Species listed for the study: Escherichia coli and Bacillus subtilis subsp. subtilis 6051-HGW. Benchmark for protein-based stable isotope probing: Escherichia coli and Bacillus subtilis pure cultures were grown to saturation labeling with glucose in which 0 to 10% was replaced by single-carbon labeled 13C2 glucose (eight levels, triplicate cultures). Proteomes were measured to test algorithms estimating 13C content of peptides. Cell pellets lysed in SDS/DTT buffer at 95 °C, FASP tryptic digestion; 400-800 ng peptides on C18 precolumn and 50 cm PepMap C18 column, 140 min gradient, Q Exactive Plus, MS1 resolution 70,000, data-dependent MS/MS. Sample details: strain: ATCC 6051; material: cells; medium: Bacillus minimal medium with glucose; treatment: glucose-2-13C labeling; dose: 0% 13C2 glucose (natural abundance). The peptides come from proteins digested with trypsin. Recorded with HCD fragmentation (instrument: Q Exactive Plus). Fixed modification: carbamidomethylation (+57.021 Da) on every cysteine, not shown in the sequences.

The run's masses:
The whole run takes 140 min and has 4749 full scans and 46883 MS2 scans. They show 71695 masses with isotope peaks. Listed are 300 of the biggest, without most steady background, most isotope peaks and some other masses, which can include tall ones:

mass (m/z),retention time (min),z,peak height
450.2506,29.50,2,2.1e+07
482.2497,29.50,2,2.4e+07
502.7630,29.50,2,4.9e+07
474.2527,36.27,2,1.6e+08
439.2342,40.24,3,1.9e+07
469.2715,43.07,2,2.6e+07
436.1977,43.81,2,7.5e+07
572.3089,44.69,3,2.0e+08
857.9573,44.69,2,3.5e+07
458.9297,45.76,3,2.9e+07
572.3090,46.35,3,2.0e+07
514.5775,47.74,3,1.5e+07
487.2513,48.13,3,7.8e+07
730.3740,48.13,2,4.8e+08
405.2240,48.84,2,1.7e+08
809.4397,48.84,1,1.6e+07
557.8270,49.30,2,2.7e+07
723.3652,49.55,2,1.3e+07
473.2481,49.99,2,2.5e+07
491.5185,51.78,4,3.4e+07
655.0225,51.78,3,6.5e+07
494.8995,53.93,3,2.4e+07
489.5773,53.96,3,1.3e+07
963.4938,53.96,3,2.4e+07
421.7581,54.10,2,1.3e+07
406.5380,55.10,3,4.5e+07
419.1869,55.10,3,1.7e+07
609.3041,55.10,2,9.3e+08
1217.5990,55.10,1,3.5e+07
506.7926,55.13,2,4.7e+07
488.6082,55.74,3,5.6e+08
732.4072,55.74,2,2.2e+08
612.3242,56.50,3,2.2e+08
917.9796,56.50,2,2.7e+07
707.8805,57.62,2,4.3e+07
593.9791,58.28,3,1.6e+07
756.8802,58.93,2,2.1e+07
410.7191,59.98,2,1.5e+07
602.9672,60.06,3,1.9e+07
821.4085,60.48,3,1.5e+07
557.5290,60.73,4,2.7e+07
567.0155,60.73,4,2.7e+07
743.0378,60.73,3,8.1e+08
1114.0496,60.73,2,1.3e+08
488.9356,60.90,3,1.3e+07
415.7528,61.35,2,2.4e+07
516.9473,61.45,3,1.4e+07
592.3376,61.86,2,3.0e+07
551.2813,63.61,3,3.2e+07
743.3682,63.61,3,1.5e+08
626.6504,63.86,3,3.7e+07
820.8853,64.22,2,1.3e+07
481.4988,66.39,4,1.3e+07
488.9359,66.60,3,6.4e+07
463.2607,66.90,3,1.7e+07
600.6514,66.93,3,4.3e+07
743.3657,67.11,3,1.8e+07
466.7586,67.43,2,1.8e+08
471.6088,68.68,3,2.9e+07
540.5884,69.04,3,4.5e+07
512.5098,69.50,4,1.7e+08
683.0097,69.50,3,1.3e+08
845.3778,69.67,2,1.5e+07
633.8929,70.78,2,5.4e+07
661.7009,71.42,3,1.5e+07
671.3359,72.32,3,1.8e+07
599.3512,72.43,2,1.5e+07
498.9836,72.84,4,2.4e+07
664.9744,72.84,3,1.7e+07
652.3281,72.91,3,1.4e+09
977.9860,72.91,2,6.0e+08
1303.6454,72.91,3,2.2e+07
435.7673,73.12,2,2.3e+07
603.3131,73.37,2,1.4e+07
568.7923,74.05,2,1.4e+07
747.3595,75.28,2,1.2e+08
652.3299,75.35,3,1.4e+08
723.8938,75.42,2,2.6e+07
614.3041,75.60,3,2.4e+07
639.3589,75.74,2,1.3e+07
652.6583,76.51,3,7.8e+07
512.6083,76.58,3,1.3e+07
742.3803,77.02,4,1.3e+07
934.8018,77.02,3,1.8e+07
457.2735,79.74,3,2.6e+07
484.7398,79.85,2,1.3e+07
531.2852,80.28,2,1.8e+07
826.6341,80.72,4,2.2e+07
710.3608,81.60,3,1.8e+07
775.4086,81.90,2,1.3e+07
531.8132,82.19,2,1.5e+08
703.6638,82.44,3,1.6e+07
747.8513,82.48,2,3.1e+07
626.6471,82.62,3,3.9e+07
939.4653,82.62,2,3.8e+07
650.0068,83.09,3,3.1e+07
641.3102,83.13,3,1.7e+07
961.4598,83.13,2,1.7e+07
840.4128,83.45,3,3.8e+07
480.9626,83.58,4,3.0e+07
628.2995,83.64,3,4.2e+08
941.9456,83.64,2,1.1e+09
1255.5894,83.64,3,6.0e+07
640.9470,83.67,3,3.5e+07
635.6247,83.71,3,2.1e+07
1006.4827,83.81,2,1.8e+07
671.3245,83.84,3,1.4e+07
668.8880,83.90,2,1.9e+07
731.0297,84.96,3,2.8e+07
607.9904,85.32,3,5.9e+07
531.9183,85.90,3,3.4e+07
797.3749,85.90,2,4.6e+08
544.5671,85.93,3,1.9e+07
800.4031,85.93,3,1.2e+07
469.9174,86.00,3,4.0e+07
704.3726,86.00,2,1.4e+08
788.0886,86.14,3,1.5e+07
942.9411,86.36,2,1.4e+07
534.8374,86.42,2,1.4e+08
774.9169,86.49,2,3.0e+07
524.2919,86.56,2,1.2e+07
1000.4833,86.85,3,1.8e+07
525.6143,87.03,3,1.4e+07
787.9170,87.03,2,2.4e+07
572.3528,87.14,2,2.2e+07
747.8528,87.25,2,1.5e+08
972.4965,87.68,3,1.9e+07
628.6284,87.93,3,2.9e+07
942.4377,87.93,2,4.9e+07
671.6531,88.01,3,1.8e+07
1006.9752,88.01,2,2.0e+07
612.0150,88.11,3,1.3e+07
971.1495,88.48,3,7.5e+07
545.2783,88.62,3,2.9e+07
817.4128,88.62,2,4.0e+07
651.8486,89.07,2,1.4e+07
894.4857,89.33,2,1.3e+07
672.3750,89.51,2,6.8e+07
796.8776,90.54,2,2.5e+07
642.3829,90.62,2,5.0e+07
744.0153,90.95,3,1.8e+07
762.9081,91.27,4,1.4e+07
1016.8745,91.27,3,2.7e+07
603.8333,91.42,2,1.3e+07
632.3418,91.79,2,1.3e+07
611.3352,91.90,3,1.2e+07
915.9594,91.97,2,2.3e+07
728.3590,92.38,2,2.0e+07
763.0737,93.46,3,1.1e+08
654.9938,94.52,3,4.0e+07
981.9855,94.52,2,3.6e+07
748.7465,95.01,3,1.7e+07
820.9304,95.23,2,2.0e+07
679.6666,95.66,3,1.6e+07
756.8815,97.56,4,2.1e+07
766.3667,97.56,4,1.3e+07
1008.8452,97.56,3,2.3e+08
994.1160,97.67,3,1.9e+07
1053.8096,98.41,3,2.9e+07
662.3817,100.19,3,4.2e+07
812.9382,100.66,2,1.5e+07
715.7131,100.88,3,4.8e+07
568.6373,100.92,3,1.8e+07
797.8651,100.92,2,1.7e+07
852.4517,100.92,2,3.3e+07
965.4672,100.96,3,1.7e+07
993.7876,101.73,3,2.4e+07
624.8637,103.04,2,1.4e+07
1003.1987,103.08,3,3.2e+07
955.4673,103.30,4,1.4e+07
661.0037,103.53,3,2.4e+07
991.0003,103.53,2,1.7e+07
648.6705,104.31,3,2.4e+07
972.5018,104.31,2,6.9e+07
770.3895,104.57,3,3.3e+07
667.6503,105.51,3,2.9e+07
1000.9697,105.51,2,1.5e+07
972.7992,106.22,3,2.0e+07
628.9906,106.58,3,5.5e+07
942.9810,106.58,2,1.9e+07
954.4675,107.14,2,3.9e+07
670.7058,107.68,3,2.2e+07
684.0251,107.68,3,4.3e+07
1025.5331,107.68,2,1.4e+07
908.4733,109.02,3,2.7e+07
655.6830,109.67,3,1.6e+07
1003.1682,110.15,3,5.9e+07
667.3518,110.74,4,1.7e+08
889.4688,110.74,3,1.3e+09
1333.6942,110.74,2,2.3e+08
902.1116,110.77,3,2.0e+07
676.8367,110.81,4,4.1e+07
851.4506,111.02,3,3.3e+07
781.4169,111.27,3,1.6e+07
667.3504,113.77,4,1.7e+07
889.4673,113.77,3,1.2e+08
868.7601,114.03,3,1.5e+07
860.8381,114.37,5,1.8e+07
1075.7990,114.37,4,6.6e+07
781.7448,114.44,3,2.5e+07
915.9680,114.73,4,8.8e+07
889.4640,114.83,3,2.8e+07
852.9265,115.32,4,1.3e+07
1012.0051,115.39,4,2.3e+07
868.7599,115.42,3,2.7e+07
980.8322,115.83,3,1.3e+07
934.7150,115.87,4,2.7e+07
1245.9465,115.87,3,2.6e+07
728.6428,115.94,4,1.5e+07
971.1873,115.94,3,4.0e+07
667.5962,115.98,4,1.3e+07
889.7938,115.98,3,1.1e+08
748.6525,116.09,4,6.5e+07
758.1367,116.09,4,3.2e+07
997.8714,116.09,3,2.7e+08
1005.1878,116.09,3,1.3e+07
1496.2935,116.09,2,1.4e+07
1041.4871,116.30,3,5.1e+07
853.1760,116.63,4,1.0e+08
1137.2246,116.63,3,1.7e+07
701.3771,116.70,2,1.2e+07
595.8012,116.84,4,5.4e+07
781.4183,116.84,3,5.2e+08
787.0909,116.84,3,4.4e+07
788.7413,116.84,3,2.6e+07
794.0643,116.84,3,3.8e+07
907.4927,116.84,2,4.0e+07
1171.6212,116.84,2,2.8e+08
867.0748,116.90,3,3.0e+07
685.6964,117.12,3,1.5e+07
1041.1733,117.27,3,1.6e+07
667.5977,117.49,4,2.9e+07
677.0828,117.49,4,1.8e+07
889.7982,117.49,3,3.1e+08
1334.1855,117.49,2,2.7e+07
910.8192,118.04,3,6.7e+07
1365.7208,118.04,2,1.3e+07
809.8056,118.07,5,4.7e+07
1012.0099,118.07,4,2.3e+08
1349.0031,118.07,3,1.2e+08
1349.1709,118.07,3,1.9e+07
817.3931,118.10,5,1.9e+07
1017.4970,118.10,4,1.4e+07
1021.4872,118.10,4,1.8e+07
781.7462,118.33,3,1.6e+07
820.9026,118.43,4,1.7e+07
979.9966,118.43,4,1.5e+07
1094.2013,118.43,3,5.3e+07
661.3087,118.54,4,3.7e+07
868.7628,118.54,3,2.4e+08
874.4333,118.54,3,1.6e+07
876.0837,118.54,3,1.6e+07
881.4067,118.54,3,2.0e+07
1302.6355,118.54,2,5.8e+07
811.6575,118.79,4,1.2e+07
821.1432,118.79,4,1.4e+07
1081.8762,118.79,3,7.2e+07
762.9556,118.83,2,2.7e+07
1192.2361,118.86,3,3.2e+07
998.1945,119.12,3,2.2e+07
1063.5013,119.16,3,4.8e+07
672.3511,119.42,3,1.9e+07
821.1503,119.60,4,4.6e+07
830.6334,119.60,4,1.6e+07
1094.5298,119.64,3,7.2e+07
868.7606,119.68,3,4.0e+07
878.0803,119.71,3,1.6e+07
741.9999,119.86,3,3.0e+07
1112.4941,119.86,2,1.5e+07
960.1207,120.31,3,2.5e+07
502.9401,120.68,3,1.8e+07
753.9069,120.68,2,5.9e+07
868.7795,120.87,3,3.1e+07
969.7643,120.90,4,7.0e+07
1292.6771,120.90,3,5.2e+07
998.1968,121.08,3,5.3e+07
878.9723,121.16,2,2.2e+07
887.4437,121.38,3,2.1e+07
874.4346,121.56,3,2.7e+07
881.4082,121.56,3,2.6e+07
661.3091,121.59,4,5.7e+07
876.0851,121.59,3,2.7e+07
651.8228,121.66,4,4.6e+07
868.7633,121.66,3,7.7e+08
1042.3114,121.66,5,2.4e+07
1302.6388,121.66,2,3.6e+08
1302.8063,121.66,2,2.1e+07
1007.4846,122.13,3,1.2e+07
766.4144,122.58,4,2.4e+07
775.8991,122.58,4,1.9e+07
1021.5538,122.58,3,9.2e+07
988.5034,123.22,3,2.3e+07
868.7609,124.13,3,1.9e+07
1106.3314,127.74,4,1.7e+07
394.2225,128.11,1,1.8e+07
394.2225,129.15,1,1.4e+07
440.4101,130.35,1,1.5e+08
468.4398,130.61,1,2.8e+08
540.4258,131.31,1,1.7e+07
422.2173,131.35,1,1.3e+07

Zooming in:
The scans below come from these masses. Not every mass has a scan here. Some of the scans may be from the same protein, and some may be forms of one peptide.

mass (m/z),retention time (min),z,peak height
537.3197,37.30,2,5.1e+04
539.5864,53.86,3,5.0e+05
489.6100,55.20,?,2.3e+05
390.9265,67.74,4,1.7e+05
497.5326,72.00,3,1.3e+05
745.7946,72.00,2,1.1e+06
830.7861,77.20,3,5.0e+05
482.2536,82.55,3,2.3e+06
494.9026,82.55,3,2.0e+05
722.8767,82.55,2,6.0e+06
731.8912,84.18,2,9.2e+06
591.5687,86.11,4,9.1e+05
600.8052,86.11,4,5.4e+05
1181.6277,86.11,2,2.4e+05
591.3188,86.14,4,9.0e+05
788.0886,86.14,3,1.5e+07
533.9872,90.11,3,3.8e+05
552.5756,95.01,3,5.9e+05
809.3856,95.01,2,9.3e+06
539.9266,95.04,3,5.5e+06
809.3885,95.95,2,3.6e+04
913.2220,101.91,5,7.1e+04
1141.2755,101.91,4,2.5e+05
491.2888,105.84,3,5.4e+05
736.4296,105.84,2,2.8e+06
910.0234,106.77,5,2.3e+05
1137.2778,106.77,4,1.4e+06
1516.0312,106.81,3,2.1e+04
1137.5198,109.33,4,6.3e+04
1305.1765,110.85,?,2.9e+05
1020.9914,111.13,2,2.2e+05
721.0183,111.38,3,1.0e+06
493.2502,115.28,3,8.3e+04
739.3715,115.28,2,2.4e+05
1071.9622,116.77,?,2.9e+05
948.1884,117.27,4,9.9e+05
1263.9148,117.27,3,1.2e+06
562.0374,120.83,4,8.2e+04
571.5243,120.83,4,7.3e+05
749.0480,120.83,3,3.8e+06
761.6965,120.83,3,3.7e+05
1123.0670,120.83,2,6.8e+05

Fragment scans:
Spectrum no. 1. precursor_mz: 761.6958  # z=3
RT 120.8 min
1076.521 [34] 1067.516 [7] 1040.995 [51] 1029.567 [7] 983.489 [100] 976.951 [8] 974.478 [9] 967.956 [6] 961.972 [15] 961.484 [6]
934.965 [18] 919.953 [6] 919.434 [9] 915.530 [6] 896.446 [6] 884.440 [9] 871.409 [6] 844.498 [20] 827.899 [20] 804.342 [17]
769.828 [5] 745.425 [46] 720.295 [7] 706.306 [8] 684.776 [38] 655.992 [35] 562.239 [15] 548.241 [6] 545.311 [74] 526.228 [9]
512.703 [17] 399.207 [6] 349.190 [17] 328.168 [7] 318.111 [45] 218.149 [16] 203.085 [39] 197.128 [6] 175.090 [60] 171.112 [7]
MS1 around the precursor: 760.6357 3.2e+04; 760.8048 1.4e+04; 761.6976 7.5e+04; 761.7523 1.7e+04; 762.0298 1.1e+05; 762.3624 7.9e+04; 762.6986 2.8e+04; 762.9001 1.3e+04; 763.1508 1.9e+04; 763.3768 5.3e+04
Candidates:
#1 MADPTIVEEVMNAVSIPVMAK and a calcium ion in place of two protons (+37.947 Da), position not fixed by the fragments (confidence 90%)
Explained peaks:
y18^2	983.489
y5	545.311
a2	175.090
y19^2	1040.995
y7	745.425
b3	318.111
b2	203.085
y18^3	655.992
y20^2	1076.521
y15^2	827.899
y8	844.498
y17^2	934.965
y3	349.190
y2	218.149
y18-18^2	974.478
y16^2	884.440
y10	1029.567
int. AV	171.112
y20-18^2	1067.516
int. PVM	328.168
y9	915.530
int. PVMA	399.207
int. PV	197.128

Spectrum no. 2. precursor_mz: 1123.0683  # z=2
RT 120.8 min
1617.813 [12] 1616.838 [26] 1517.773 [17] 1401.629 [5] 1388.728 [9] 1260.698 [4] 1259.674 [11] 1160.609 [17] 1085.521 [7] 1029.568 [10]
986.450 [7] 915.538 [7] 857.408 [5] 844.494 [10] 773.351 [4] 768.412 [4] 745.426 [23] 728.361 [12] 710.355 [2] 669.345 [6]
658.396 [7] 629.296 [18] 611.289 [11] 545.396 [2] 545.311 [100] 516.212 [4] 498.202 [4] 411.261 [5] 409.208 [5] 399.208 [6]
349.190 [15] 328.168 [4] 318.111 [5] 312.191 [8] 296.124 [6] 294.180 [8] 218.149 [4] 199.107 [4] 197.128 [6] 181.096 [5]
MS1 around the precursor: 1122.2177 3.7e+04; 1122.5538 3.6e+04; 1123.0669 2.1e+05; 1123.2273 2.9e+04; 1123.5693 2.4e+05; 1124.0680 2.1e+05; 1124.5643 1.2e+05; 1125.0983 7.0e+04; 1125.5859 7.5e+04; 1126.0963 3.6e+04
Relative to scan 1, the neutral mass is about 37.94 Da lighter. Shared peaks include that scan's b3, y2, y3, y5, y7, y8, y9 and y10.
Candidates:
#1 MADPTIVEEVMNAVSIPVMAK (confidence 99%)
Explained peaks:
y5	545.311
y15	1616.838
y7	745.426
b6	629.296
y14	1517.773
y11	1160.609
y3	349.190
b7	728.361
b6-18	611.289
y12	1259.674
y10	1029.568
y8	844.494
y13	1388.728
int. PTI	312.191
int. PTI-18	294.180
y9	915.538
b10	1085.521
b9	986.450
y6	658.396
int. PV	197.128
int. PVMA	399.208
int. PTIVEE	669.345
int. PTIV	411.261
int. PT-18	181.096
b13	1401.629
b3	318.111
b8	857.408
y2	218.149
b5-18	498.202
int. PVM	328.168
b5	516.212
int. PT	199.107
b7-18	710.355

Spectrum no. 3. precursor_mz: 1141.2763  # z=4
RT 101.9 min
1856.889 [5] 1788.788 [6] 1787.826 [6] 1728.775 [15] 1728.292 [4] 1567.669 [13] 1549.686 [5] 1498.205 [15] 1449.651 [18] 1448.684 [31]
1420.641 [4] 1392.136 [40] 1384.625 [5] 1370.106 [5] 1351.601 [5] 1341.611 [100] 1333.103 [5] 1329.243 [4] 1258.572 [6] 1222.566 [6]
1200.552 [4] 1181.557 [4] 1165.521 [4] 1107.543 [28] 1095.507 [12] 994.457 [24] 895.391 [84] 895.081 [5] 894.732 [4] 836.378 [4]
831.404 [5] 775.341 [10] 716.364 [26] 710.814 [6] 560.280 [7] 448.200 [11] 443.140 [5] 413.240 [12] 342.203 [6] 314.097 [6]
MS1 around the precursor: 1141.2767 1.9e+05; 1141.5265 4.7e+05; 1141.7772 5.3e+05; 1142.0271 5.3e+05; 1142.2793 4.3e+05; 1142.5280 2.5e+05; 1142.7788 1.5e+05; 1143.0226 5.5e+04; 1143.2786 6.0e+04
Candidates:
#1 VLEAM[+15.9949]GVDYIDESEVLTPADEEFHLNKNEYTVPFVCGCR (confidence 90%)
Explained peaks:
y22^2	1341.611
y7	895.391
y23^2	1392.136
y24^2	1448.684
b10	1107.543
b7	716.364
b9	994.457
y25^2	1498.205
b14	1567.669
b4	413.240
y9	1095.507
y7^2	448.200
b5	560.280
y10	1258.572
b11	1222.566
b3	342.203
b14-18	1549.686
y22-17^2	1333.103
y15	1856.889
b12	1351.601
b8	831.404
b13-18	1420.641
y22^3	894.732
y29^2	1728.292

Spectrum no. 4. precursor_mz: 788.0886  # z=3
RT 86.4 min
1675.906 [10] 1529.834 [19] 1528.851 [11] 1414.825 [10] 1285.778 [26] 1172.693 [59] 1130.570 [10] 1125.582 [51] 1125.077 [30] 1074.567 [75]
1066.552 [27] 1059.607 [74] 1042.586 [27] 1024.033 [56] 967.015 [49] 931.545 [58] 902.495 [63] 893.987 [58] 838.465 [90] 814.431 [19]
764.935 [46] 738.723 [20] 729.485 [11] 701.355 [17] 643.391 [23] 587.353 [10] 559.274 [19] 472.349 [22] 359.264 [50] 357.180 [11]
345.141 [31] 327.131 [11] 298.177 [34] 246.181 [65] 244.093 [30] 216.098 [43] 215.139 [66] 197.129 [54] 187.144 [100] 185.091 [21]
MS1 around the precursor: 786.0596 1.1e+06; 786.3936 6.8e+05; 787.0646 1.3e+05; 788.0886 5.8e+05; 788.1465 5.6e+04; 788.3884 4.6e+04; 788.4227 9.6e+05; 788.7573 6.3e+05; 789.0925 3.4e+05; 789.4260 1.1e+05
Candidates:
#1 ITTNEQFNELIQSDKEIIVK (confidence 99%)
Explained peaks:
a2	187.144
y14^2	838.465
y18^2	1074.567
y9	1059.607
b2	215.139
y2	246.181
y15^2	902.495
y10	1172.693
y15-17^2	893.987
y8	931.545
y17^2	1024.033
b2-18	197.129
y19^2 isotope	1125.582
y3	359.264
y16^2	967.015
y13^2	764.935
int. TN	216.098
b3-18	298.177
int. TNE	345.141
int. NE	244.093
y19^2	1125.077
y9-17	1042.586
y11	1285.778
y11^2	643.391
y4	472.349
b5	559.274
int. TNE-18	327.131
y13	1528.851
y6	729.485
y14	1675.906
y12	1414.825

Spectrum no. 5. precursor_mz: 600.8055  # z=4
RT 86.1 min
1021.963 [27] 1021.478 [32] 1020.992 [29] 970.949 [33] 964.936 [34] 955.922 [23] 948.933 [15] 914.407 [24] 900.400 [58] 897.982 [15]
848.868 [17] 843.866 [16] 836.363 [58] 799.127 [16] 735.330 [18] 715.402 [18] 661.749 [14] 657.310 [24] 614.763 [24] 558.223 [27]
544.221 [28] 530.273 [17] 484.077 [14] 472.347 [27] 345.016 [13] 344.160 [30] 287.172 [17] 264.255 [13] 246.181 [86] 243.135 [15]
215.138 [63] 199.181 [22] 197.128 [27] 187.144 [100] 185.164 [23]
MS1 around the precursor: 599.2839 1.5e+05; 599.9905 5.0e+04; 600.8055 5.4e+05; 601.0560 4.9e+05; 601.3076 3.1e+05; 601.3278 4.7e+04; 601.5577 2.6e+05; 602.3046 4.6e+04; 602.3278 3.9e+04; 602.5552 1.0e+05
Candidates:
#1 ITTNEQFNELIQSDKEIIVK with a calcium ion in place of two protons (+37.947 Da); the site is not settled (confidence 40%)
Explained peaks:
a2	187.144
y2	246.181
b2	215.138
b15^2	900.400
b16^2	964.936
b17^2	1021.478
y4	472.347
b2-18	197.128
b16-18^2	955.922
int. EL	243.135

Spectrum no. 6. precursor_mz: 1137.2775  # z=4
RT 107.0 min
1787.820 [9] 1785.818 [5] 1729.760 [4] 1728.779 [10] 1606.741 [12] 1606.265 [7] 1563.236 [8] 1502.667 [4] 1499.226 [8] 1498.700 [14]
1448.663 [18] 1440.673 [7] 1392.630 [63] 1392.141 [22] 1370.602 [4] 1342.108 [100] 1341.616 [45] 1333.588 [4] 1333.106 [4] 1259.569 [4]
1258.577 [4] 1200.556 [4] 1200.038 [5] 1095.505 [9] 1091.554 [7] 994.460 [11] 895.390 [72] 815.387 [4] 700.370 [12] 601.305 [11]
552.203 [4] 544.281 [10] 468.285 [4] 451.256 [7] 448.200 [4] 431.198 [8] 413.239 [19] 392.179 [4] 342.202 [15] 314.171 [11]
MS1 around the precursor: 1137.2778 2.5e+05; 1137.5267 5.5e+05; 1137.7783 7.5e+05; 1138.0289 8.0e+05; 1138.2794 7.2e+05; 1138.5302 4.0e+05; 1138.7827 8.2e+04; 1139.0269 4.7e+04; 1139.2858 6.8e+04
Compared with scan 3, the neutral mass is about 16.00 Da lighter. Shared peaks include scan 3's b4, y7, y7^2, y9, y10, y22^2, y23^2 and y24^2. Moved by the same mass: scan 3's b5 to 544.281, b7 to 700.370, b10 to 1091.554.
Candidates:
#1 VLEAMGVDYIDESEVLTPADEEFHLNKNEYTVPFVCGCR (confidence 90%)
Explained peaks:
y22^2 isotope	1342.108
y7	895.390
y22^2	1341.616
y23^2	1392.141
b4	413.239
y24^2	1448.663
b3	342.202
b7	700.370
int. LEA	314.171
b6	601.305
y8	994.460
b5	544.281
y9	1095.505
b10	1091.554
y27^2	1606.265
y19^2	1200.038
y11-17	1370.602
y10 isotope	1259.569
y7^2	448.200
y22-17^2	1333.106
int. DYI	392.179
y10	1258.577
b8	815.387
y4	552.203

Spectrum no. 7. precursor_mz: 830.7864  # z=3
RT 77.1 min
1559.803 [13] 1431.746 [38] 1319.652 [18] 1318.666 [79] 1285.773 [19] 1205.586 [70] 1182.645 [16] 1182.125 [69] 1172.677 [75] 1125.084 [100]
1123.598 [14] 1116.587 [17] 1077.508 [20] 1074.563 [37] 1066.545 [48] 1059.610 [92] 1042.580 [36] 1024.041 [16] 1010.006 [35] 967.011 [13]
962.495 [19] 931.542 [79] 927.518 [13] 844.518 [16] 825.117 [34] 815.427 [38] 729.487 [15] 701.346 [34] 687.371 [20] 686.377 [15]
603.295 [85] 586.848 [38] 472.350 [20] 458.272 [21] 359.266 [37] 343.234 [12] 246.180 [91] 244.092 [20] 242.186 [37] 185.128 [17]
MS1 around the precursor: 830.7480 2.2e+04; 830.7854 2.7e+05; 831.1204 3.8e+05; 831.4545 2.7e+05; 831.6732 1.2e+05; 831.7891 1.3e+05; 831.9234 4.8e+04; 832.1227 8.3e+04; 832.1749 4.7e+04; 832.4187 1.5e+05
Compared with scan 4, this peptide measures about 128.09 Da heavier. Shared peaks include that scan's y6, y8, y9, y11, y16^2, y17^2, y18^2 and y19^2. Shifted by that mass: scan 4's b2 to 343.234 (b3 here), b5 to 687.371 (b6 here).
Candidates:
#1 KITTNEQFNELIQSDKEIIVK (confidence 99%)
Explained peaks:
y19^2	1125.084
y9	1059.610
y2	246.180
b10^2	603.295
y8	931.542
b11	1318.666
b10	1205.586
b18^2	1066.545
y10^2	586.848
b7	815.427
b12	1431.746
b2	242.186
y18^2	1074.563
y3	359.266
y9-17	1042.580
b17^2	1010.006
prec-17^3	825.117
int. NE	244.092
b6	687.371
y4	472.350
b8	962.495
y11	1285.773
y17^2	1024.041
y7	844.518
y6	729.487
y16^2	967.011
b13	1559.803
b3	343.234

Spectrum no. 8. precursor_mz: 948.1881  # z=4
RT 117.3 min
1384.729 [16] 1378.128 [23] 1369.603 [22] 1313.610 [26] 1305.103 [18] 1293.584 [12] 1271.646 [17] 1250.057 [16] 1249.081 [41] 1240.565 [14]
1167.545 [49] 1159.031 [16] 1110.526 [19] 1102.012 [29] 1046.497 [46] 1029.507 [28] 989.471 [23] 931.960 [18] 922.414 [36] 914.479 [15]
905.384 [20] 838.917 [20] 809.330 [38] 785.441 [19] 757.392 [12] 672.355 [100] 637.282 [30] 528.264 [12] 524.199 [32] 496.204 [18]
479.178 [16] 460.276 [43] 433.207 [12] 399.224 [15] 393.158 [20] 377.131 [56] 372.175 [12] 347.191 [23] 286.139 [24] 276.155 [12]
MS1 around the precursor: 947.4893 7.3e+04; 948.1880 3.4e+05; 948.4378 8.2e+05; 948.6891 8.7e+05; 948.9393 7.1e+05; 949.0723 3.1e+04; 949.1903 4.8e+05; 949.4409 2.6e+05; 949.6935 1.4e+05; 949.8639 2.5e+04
Candidates:
#1 MNMFIGDILEEYNQNDWYELNKDELPDLAEK (confidence 99%)
Explained peaks:
y6	672.355
b3	377.131
y19^2	1167.545
y17^2	1046.497
y4	460.276
y20^2	1249.081
b7	809.330
b8	922.414
b4	524.199
b5	637.282
y18-17^2	1102.012
y9	1029.507
y21^2	1313.610
int. IGD	286.139
y16^2	989.471
y22^2	1378.128
y3	347.191
y22-17^2	1369.603
int. NMF	393.158
b8-17	905.384
y14^2	838.917
y18^2	1110.526
y7	785.441
y15^2	931.960
a4	496.204
y11	1271.646
y19-17^2	1159.031
y12	1384.729
y8	914.479
int. IGDI	399.224
y20-17^2	1240.565
y2	276.155
int. FIGD	433.207
int. LEE	372.175
y13^2	757.392
b11	1293.584

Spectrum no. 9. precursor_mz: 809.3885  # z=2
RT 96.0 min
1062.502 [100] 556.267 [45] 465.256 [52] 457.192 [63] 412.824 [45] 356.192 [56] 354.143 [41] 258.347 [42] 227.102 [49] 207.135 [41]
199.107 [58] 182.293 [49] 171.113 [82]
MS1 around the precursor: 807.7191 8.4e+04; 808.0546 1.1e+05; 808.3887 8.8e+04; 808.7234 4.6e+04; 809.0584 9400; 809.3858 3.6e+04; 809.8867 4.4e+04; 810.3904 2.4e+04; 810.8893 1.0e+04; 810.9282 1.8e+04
Candidates:
#1 TPEEVTEFLSEHIS (confidence 90%)
Explained peaks:
y9	1062.502
a2	171.113
b4	457.192
b2	199.107
y3	356.192
int. PE	227.102

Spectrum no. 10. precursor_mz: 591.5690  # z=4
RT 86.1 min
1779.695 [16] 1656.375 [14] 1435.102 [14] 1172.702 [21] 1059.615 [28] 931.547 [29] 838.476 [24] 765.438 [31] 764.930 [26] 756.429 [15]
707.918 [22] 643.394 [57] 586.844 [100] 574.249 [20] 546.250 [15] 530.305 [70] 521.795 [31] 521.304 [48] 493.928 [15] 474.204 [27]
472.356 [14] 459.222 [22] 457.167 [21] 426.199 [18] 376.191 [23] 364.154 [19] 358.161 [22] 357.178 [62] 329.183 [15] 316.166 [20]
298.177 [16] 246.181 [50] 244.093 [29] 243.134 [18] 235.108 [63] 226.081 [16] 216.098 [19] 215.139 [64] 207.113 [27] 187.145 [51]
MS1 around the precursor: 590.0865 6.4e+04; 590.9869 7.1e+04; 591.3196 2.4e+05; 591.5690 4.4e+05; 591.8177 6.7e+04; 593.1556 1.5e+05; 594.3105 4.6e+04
Candidates:
#1 ITTNEQFNELIQSDKEIIVK isolated at M+1 (confidence 98%)
Explained peaks:
y10^2	586.844
y9^2	530.305
b2	215.139
int. NEL	357.178
y11^2	643.394
a2	187.145
y2	246.181
y9-18^2	521.304
y9-17^2	521.795
y13^2 isotope	765.438
int. NE	244.093
y8	931.547
y9	1059.615
y13^2	764.930
y14^2	838.476
int. QSDK	459.222
y12^2	707.918
y10	1172.702
int. TN	216.098
int. EL	243.134
int. NE-18	226.081
b3-18	298.177
y13-17^2	756.429
int. IQS	329.183
y4	472.356

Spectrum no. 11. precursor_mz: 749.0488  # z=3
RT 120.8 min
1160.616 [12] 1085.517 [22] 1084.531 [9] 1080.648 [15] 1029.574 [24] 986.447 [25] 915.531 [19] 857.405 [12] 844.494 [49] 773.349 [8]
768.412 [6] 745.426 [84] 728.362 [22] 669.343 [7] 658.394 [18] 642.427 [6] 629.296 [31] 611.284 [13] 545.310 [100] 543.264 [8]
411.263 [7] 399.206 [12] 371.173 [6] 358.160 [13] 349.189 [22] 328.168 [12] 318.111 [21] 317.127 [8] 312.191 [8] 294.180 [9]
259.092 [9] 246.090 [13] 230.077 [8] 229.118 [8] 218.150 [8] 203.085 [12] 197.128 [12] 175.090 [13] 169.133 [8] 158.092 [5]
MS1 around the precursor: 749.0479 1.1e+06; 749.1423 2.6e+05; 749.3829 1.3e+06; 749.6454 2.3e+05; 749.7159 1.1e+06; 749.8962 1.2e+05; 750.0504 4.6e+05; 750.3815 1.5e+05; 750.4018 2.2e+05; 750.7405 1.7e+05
Same neutral mass as scan 2, at another charge and at about the same time. The peaks in common include that scan's y3, y5, y6, y7, y8, y9, y10 and y11.
Candidates:
#1 MADPTIVEEVMNAVSIPVMAK (confidence 99%)
Explained peaks:
y5	545.310
y7	745.426
y8	844.494
b6	629.296
b9	986.447
y10	1029.574
b7	728.362
y3	349.189
b10	1085.517
b3	318.111
y9	915.531
y6	658.394
b6-18	611.284
int. VEE	358.160
int. MN	246.090
a2	175.090
b8	857.405
int. PVM	328.168
int. PVMA	399.206
int. PV	197.128
y11	1160.616
b2	203.085
int. PTI-18	294.180
int. EE	259.092
int. PV-28	169.133
y2	218.150
int. PTI	312.191
int. VE	229.118
int. MNA	317.127
int. PTIVEE	669.343

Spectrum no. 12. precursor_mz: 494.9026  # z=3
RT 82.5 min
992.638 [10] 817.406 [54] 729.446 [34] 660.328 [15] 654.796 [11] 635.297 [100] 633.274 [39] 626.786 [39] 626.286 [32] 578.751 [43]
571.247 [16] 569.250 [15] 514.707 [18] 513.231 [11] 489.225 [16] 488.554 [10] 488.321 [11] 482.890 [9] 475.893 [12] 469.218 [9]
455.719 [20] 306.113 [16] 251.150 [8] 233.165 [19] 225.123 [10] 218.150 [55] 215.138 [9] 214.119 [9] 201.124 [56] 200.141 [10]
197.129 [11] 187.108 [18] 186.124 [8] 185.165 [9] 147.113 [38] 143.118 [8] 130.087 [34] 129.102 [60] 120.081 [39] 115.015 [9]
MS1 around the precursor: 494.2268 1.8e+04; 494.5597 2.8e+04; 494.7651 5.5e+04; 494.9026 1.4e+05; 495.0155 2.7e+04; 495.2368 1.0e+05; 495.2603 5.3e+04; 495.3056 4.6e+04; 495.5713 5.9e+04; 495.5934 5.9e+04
Candidates:
#1 GGVIMDVINAEQAK, carrying a calcium ion in place of two protons (+37.947 Da) at an undetermined site (confidence 40%)
Explained peaks:
y11^2	635.297
y1-18	129.102
y2-17	201.124
y2	218.150
y10^2	578.751
y11-17^2	626.786
y1	147.113
y1-17	130.087
y11-18^2	626.286
prec-17^3	489.225
y6	660.328
y13^3	475.893
y9^2	513.231
y2-18	200.141
b3	214.119
a3	186.124

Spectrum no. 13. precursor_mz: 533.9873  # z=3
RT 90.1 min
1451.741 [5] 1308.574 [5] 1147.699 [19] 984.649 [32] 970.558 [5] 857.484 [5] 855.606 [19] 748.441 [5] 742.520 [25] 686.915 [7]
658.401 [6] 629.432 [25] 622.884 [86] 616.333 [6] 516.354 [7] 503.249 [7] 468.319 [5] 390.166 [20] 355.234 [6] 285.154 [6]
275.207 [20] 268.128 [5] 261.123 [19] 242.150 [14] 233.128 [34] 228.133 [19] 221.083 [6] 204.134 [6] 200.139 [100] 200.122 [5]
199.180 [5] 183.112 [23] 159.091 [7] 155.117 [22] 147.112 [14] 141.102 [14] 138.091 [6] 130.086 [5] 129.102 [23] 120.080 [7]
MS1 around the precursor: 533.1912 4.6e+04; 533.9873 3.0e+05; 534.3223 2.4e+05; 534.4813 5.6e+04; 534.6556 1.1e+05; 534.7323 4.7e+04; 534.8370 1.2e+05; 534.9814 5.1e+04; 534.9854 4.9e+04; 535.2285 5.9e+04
Candidates:
#1 NLGAPYELLLQIKK (confidence 99%)
Explained peaks:
a2	200.139
y10^2	622.884
int. PY-28	233.128
y8	984.649
y5	629.432
y6	742.520
y1-18	129.102
y2	275.207
int. PYE	390.166
y7	855.606
b2	228.133
y9	1147.699
int. PY	261.123
int. LQ	242.150
y1	147.112
y12^2	686.915
int. PYEL	503.249
y4	516.354
b3	285.154
int. LLQ	355.234
int. PYELL	616.333
y11^2	658.401
b3-17	268.128
y1-17	130.086
int. LLLQ	468.319

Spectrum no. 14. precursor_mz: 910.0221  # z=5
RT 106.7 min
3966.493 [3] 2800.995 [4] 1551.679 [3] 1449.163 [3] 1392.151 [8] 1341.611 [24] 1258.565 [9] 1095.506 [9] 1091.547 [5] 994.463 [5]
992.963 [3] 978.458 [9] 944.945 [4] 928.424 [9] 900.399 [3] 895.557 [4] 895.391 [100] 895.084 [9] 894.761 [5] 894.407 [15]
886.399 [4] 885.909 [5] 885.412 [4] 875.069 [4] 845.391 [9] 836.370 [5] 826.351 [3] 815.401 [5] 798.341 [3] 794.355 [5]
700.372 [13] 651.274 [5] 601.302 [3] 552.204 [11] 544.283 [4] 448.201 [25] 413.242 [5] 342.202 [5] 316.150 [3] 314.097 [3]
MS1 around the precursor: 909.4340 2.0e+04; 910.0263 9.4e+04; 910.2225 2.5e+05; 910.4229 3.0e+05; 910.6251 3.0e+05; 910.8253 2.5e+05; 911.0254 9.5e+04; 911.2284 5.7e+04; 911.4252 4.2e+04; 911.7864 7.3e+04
Same neutral mass as scan 6, in a different charge state and at about the same time. The peaks in common include that scan's y4, y7, y7^2, y8, y9, y10, y22^2 and y23^2.
Candidates:
#1 VLEAMGVDYIDESEVLTPADEEFHLNKNEYTVPFVCGCR (confidence 90%)
Explained peaks:
y7	895.391
y7^2	448.201
y22^2	1341.611
b7	700.372
y4	552.204
y23^3	928.424
y9	1095.506
b9	978.458
y10	1258.565
y23^2	1392.151
b4	413.242
y5	651.274
b3	342.202
b8	815.401
b10	1091.547
y8	994.463
b5	544.283
int. SEV	316.150
b14	1551.679
b6	601.302
y6	798.341

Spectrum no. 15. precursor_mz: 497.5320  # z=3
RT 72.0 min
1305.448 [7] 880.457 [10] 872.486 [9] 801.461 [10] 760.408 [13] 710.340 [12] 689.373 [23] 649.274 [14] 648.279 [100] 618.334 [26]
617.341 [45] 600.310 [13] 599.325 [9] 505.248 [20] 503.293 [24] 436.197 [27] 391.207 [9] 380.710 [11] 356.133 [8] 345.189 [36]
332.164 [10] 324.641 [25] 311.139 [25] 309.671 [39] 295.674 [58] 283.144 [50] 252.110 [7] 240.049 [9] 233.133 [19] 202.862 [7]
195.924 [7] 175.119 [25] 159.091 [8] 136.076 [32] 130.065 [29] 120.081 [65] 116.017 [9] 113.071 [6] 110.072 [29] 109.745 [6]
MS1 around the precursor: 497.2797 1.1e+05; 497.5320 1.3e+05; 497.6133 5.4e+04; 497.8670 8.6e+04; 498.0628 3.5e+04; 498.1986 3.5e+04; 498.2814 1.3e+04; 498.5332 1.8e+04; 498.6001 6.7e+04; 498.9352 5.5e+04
Candidates:
#1 FYADWCPDCTR (confidence 90%)
Explained peaks:
y5	648.279
Imm-F	120.081
a2	283.144
Imm-Y	136.076
y3	436.197
b2	311.139
y5^2	324.641
y1	175.119
Imm-W	159.091

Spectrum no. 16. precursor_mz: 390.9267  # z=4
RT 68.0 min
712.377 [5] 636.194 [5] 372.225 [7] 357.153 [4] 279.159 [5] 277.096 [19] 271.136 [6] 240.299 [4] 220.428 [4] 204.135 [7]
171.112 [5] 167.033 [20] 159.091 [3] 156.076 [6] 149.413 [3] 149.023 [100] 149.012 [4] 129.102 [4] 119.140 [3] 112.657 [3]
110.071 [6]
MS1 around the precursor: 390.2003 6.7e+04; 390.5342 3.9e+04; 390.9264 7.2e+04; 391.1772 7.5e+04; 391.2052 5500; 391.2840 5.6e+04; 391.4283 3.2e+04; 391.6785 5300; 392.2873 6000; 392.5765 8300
Candidates: unidentified

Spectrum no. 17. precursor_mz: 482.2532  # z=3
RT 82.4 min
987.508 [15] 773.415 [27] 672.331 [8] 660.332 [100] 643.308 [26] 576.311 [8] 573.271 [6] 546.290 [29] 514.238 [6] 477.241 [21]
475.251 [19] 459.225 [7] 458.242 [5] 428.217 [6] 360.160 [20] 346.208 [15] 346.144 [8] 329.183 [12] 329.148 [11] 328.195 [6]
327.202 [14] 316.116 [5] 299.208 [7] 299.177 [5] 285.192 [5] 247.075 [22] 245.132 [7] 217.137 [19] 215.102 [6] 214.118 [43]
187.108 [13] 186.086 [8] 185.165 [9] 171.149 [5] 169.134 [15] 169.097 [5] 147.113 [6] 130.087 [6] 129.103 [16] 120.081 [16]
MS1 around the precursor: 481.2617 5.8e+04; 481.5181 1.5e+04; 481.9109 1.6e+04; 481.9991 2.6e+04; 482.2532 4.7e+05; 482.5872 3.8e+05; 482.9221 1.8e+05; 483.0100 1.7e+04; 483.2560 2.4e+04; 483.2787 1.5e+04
Candidates:
#1 GGVIMDVINAEQAK (confidence 99%)
Explained peaks:
y6	660.332
b3	214.118
y5	546.290
y7	773.415
y6-17	643.308
int. MD	247.075
int. IMD	360.160
y4	475.251
int. IM-28	217.137
y1-18	129.103
y9	987.508
y3	346.208
b4	327.202
int. DV-28	187.108
y3-17	329.183
int. NA	186.086
int. MDV	346.144
b7	672.331
int. VIMD	459.225
a4	299.208
int. IM	245.132
y1	147.113
y3-18	328.195
y1-17	130.087
b6	573.271
int. INAE	428.217
int. DV	215.102
b5	458.242

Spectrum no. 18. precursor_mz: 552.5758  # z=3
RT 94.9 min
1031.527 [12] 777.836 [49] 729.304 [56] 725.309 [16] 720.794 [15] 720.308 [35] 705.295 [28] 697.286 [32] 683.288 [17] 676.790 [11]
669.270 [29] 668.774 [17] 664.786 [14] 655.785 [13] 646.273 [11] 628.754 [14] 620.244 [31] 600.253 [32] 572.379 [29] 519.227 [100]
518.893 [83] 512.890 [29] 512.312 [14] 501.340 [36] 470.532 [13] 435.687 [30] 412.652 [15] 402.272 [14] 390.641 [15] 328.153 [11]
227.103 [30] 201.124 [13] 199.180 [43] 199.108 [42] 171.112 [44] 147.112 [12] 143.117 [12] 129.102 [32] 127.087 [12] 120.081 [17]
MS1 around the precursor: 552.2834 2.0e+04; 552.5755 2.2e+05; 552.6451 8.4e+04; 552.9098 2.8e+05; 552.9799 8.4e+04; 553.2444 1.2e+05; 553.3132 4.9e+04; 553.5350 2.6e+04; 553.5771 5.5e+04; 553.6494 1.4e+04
Candidates:
#1 TPEEVTEFLSEHIS plus a calcium ion in place of two protons (+37.947 Da), site not determined (confidence 25%)
Explained peaks:
y13^3 isotope	519.227
y13^3	518.893
y12^2	729.304
y13^2	777.836
a2	171.112
b2	199.108
y12-18^2	720.308
y7^2	435.687
y6-18	705.295
Imm-F	120.081
y11^2	664.786
y11-18^2	655.785
y2-18	201.124
b3	328.153

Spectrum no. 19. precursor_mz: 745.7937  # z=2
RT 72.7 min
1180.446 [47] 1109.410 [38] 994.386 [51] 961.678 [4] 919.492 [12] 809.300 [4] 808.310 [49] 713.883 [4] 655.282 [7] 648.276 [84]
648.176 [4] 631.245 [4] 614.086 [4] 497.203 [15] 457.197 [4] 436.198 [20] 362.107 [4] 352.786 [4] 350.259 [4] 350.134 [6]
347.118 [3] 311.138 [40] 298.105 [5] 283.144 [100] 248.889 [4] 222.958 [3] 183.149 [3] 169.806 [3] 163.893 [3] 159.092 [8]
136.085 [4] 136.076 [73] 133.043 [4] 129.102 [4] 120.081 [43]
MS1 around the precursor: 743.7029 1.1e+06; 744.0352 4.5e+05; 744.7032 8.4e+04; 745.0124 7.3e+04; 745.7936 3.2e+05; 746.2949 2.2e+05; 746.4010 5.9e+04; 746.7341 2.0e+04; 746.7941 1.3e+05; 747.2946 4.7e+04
The same neutral mass as scan 15, in a different charge state. Recurring here: that scan's b2, y3 and y5.
Candidates:
#1 FYADWCPDCTR (confidence 99%)
Explained peaks:
a2	283.144
y5	648.276
Imm-Y	136.076
y7	994.386
y6	808.310
y9	1180.446
Imm-F	120.081
b2	311.138
y8	1109.410
y3	436.198
b4	497.203
Imm-W	159.092
int. YAD	350.134
y5-17	631.245
Imm-C(cam)	133.043
int. WC	347.118

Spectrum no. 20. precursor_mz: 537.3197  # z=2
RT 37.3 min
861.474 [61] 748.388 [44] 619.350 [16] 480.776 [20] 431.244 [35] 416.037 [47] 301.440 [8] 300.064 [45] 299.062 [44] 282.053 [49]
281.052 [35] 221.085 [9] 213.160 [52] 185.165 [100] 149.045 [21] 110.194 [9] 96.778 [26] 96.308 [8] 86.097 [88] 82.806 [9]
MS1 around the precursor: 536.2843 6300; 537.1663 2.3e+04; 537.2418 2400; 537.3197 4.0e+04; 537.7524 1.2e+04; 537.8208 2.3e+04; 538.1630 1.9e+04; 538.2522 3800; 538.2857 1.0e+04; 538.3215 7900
Candidates:
#1 IVIETTNKR (confidence 99%)
Explained peaks:
a2	185.165
Imm-L/I	86.097
y7	861.474
b2	213.160
y6	748.388
y7^2	431.244
y8^2	480.776
y5	619.350

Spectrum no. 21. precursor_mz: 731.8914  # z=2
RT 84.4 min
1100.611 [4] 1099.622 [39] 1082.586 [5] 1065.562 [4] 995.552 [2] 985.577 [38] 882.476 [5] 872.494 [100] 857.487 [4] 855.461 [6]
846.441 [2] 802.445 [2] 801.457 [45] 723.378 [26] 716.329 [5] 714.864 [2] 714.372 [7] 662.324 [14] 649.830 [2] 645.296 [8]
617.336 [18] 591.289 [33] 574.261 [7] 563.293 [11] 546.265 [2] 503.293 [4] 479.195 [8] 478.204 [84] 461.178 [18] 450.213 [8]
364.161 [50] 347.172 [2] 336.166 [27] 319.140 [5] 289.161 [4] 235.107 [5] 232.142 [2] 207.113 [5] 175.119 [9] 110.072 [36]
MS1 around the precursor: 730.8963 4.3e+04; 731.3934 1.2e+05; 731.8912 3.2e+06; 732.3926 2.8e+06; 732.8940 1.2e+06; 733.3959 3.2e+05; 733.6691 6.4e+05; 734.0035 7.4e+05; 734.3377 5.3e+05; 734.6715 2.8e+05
Candidates: no peptide assigned

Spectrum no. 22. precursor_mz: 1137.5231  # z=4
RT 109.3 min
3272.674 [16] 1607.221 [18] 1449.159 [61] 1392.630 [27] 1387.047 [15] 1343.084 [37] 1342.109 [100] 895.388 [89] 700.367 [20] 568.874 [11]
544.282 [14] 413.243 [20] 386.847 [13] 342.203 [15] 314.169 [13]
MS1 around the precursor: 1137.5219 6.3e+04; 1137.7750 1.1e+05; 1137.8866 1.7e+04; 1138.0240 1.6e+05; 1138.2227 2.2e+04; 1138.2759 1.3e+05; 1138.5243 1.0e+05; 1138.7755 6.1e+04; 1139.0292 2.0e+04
Candidates:
#1 VLEAMGVDYIDESEVLTPADEEFHLNKN[+0.9840]EYTVPFVCGCR (confidence 30%)
#2 VLEAMGVDYIDESEVLTPADEEFHLN[+0.9840]KNEYTVPFVCGCR (confidence 25%)
Explained peaks under the best match:
y22^2	1342.109
y7	895.388
y24^2	1449.159
y23^2	1392.630
b7	700.367
b4	413.243
b3	342.203
b5	544.282

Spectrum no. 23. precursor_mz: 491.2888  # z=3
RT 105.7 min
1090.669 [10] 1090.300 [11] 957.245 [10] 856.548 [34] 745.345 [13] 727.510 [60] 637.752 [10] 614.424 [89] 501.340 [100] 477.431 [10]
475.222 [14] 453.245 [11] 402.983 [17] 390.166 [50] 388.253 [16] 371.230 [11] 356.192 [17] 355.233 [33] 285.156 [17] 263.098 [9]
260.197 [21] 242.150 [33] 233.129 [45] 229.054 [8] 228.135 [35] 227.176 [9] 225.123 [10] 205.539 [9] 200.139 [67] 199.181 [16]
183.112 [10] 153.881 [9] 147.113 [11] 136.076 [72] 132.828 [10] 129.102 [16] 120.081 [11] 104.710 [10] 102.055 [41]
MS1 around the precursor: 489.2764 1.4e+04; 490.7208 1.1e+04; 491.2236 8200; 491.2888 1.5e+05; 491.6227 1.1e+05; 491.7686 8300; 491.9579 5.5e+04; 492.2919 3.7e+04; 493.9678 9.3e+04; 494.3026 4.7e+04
Relative to scan 13, the neutral mass is about 128.10 Da lighter. Recurring here: that scan's b2, b3 and y1. Moved by the same mass: scan 13's y4 to 388.253 (y3 here), y5 to 501.340 (y4 here), y6 to 614.424 (y5 here), y7 to 727.510 (y6 here), y8 to 856.548 (y7 here).
Candidates:
#1 NLGAPYELLLQIK (confidence 99%)
Explained peaks:
y4	501.340
y5	614.424
Imm-Y	136.076
a2	200.139
y6	727.510
int. PYE	390.166
Imm-E	102.055
b2	228.135
y7	856.548
int. LQ	242.150
int. LLQ	355.233
y2	260.197
b4	356.192
b3	285.156
y1-18	129.102
int. LL-28	199.181
y3	388.253
b7	745.345
b5	453.245
y1	147.113
y3-17	371.230
int. LL	227.176

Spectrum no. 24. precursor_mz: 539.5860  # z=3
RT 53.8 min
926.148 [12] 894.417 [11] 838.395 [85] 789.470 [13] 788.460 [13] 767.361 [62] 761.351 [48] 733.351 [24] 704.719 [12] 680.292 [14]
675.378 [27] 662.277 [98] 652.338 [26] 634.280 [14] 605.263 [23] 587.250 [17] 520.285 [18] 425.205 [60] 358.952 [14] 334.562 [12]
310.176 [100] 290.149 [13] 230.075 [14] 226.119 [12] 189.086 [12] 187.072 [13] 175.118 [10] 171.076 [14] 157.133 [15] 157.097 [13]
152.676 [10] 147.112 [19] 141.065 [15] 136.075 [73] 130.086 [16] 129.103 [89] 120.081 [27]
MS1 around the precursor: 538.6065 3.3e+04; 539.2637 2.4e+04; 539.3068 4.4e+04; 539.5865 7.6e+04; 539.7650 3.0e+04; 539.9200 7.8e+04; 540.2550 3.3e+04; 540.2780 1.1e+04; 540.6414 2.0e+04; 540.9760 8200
Candidates:
#1 ESDKYGVADNIDYK (confidence 99%)
Explained peaks:
y2	310.176
b6-18	662.277
y1-18	129.103
y7	838.395
Imm-Y	136.075
y6	767.361
y3	425.205
b7-18	761.351
y5	652.338
b5-18	605.263
y1	147.112
y4-18	520.285
y1-17	130.086
b6	680.292
int. GV	157.097
int. AD	187.072
a2	189.086

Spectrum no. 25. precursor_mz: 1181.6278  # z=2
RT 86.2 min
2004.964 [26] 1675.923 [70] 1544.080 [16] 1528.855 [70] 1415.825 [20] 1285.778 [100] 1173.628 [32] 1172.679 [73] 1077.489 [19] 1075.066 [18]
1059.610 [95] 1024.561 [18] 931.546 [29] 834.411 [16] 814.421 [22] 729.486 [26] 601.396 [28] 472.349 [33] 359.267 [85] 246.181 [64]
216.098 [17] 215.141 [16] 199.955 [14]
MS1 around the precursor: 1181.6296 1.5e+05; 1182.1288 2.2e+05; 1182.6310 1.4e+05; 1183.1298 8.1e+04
Same neutral mass as scan 4, at another charge and at about the same time. Recurring here: that scan's y4, y6, y8, y9, y10, y11, y13 and y14.
Candidates:
#1 ITTNEQFNELIQSDKEIIVK (confidence 99%)
Explained peaks:
y11	1285.778
y9	1059.610
y3	359.267
y10	1172.679
y13	1528.855
y14	1675.923
y2	246.181
y4	472.349
y8	931.546
y5	601.396
y6	729.486
b9	1077.489
int. TN	216.098
b2	215.141
b7	834.411

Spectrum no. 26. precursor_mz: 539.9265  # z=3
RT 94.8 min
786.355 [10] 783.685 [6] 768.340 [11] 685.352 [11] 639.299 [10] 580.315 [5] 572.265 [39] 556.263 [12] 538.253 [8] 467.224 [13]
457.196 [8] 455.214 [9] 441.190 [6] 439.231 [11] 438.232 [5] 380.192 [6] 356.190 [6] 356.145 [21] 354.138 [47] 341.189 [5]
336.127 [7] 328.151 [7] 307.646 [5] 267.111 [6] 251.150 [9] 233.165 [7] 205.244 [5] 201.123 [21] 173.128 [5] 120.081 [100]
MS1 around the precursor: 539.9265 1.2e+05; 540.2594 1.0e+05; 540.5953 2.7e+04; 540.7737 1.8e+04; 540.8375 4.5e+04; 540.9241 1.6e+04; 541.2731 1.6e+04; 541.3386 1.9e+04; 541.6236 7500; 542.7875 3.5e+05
Candidates:
#1 TPEEVTEFLSEHIS (confidence 99%)
Explained peaks:
Imm-F	120.081
y5	572.265
int. PEE	356.145
y2-18	201.123
y4-18	467.224
b5	556.263
b7-18	768.340
y6	685.352
b6-18	639.299
b7	786.355
int. HI	251.150
int. PEEV	455.214
b5-18	538.253
b4	457.196
b3	328.151
y3	356.190
int. EH	267.111
int. EHI	380.192

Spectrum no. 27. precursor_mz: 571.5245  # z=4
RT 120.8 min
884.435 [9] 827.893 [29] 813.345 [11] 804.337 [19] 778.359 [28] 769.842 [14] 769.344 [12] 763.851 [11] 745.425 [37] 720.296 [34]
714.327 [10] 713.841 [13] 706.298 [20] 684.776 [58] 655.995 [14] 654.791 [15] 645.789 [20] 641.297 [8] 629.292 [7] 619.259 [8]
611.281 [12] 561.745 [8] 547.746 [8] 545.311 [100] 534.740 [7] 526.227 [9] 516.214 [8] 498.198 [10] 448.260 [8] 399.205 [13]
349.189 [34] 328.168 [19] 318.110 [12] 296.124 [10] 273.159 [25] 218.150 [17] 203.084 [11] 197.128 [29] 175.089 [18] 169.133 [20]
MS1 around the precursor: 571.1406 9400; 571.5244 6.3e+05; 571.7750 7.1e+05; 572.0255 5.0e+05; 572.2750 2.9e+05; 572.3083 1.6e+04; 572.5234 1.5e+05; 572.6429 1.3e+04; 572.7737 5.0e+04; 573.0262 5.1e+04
Same neutral mass as scan 1, at another charge and at about the same time. A modification may sit on another residue here, which would move the fragments between the two sites. The peaks in common include that scan's b2, b3, y2, y3, y5, y7, y15^2 and y16^2.
Candidates:
#1 MADPTIVEEVMNAVSIPVMAK plus a calcium ion in place of two protons (+37.947 Da), site not determined (confidence 90%)
Explained peaks:
y5	545.311
y7	745.425
y3	349.189
y15^2	827.893
int. PV	197.128
y14^2	778.359
y5^2	273.159
int. PV-28	169.133
int. PVM	328.168
a2	175.089
y2	218.150
y14-17^2	769.842
int. PVMA	399.205
y13^2	713.841
b3	318.110
b6-18	611.281
b2	203.084
b5-18	498.198
y16^2	884.435
b5	516.214
y4	448.260
b6	629.292

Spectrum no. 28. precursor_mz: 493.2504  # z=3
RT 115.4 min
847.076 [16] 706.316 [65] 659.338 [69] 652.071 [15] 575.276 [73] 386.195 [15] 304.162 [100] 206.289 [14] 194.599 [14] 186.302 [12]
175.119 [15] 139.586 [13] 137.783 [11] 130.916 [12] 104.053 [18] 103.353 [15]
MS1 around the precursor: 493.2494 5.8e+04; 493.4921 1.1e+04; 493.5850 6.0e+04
Candidates:
#1 DPFSVLIMGVDER (confidence 90%)
Explained peaks:
y2	304.162
y5	575.276
b6	659.338
y6	706.316
Imm-M	104.053
y1	175.119

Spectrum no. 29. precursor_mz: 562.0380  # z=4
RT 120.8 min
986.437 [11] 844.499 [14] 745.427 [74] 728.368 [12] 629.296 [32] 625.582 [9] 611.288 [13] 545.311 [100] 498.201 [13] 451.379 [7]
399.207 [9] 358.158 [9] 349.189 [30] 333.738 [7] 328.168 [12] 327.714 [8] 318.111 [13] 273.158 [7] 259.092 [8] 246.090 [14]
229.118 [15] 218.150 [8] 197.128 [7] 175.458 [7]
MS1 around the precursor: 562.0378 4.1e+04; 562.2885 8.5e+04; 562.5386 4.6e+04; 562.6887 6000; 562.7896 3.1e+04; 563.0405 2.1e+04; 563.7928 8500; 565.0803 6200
Same neutral mass as scan 2, in a different charge state and at about the same time. Shared peaks include scan 2's b6, b7, b9, y2, y3, y5, y7 and y8.
Candidates:
#1 MADPTIVEEVMNAVSIPVMAK (confidence 90%)
Explained peaks:
y5	545.311
y7	745.427
b6	629.296
y3	349.189
int. VE	229.118
y8	844.499
int. MN	246.090
b3	318.111
b6-18	611.288
b5-18	498.201
int. PVM	328.168
b7	728.368
b9	986.437
int. VEE	358.158
int. PVMA	399.207
int. EE	259.092
y2	218.150
int. PV	197.128
y5^2	273.158

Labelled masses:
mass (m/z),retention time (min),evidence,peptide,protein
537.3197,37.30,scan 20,IVIETTNKR,sunI
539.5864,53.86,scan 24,ESDKYGVADNIDYK,sunI
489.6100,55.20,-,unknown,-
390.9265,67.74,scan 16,unknown,-
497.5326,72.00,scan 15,FYADWCPDCTR,ydbP
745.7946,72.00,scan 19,FYADWCPDCTR,ydbP
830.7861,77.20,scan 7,KITTNEQFNELIQSDKEIIVK,ydbP
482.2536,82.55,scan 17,GGVIMDVINAEQAK,pdxS
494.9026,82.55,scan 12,GGVIMDVINAEQAK with a calcium ion in place of two protons (+37.947 Da); the site is not settled (only a guess),"pdxS, if the peptide is right"
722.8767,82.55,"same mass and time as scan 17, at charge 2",GGVIMDVINAEQAK,pdxS
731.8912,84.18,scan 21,unknown,-
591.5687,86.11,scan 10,ITTNEQFNELIQSDKEIIVK isolated at M+1,ydbP
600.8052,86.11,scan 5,"ITTNEQFNELIQSDKEIIVK, carrying a calcium ion in place of two protons (+37.947 Da) at an undetermined site (only a guess)","ydbP, if the peptide is right"
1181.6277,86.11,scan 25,ITTNEQFNELIQSDKEIIVK,ydbP
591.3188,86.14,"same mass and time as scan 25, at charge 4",ITTNEQFNELIQSDKEIIVK,ydbP
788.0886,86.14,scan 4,ITTNEQFNELIQSDKEIIVK,ydbP
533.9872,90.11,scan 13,NLGAPYELLLQIKK,pdxS
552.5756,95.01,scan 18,"TPEEVTEFLSEHIS plus a calcium ion in place of two protons (+37.947 Da), site not determined (only a guess)","ydbP, if the peptide is right"
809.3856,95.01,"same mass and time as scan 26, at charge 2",TPEEVTEFLSEHIS,ydbP
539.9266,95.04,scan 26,TPEEVTEFLSEHIS,ydbP
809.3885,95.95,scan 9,TPEEVTEFLSEHIS,ydbP
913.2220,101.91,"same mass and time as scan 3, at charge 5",VLEAM[+15.9949]GVDYIDESEVLTPADEEFHLNKNEYTVPFVCGCR,pdxS
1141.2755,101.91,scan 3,VLEAM[+15.9949]GVDYIDESEVLTPADEEFHLNKNEYTVPFVCGCR,pdxS
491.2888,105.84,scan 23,NLGAPYELLLQIK,pdxS
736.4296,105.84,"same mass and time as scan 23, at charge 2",NLGAPYELLLQIK,pdxS
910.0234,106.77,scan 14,VLEAMGVDYIDESEVLTPADEEFHLNKNEYTVPFVCGCR,pdxS
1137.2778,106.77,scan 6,VLEAMGVDYIDESEVLTPADEEFHLNKNEYTVPFVCGCR,pdxS
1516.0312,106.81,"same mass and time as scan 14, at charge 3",VLEAMGVDYIDESEVLTPADEEFHLNKNEYTVPFVCGCR,pdxS
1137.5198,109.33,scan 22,VLEAMGVDYIDESEVLTPADEEFHLNKN[+0.9840]EYTVPFVCGCR (only a guess),"pdxS, if the peptide is right"
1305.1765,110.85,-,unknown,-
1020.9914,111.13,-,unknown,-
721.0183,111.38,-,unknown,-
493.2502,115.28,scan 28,DPFSVLIMGVDER,tagU
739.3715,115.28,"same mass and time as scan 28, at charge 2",DPFSVLIMGVDER,tagU
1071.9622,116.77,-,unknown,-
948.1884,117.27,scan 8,MNMFIGDILEEYNQNDWYELNKDELPDLAEK,ydbP
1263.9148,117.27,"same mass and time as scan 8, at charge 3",MNMFIGDILEEYNQNDWYELNKDELPDLAEK,ydbP
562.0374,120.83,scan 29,MADPTIVEEVMNAVSIPVMAK,pdxS
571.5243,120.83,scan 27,MADPTIVEEVMNAVSIPVMAK with a calcium ion in place of two protons (+37.947 Da); the site is not settled,pdxS
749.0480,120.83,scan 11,MADPTIVEEVMNAVSIPVMAK,pdxS
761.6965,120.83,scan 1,MADPTIVEEVMNAVSIPVMAK with a calcium ion in place of two protons (+37.947 Da) (unlocalised),pdxS
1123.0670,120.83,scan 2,MADPTIVEEVMNAVSIPVMAK,pdxS

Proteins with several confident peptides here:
- Scans 1, 2, 3, 6, 11, 13, 14, 17, 23, 27 and 29: 5 peptides of Pyridoxal 5'-phosphate synthase subunit PdxS (pdxS, P37527). These scans cover residues 19-32, 61-81, 92-130 and 188-201 of its 294 residues. Scans 12 and 22 may belong here too.
- Scans 4, 7, 8, 9, 10, 15, 19, 25 and 26: 5 peptides of Thioredoxin-like protein YdbP (ydbP, P96611). These scans cover residues 3-65 and 93-106 of its 106 residues. Scans 5 and 18 may belong here too.
- Scans 20 and 24: 2 peptides of Sublancin immunity protein SunI (sunI, O31989). These scans cover residues 53-66 and 77-85 of its 105 residues.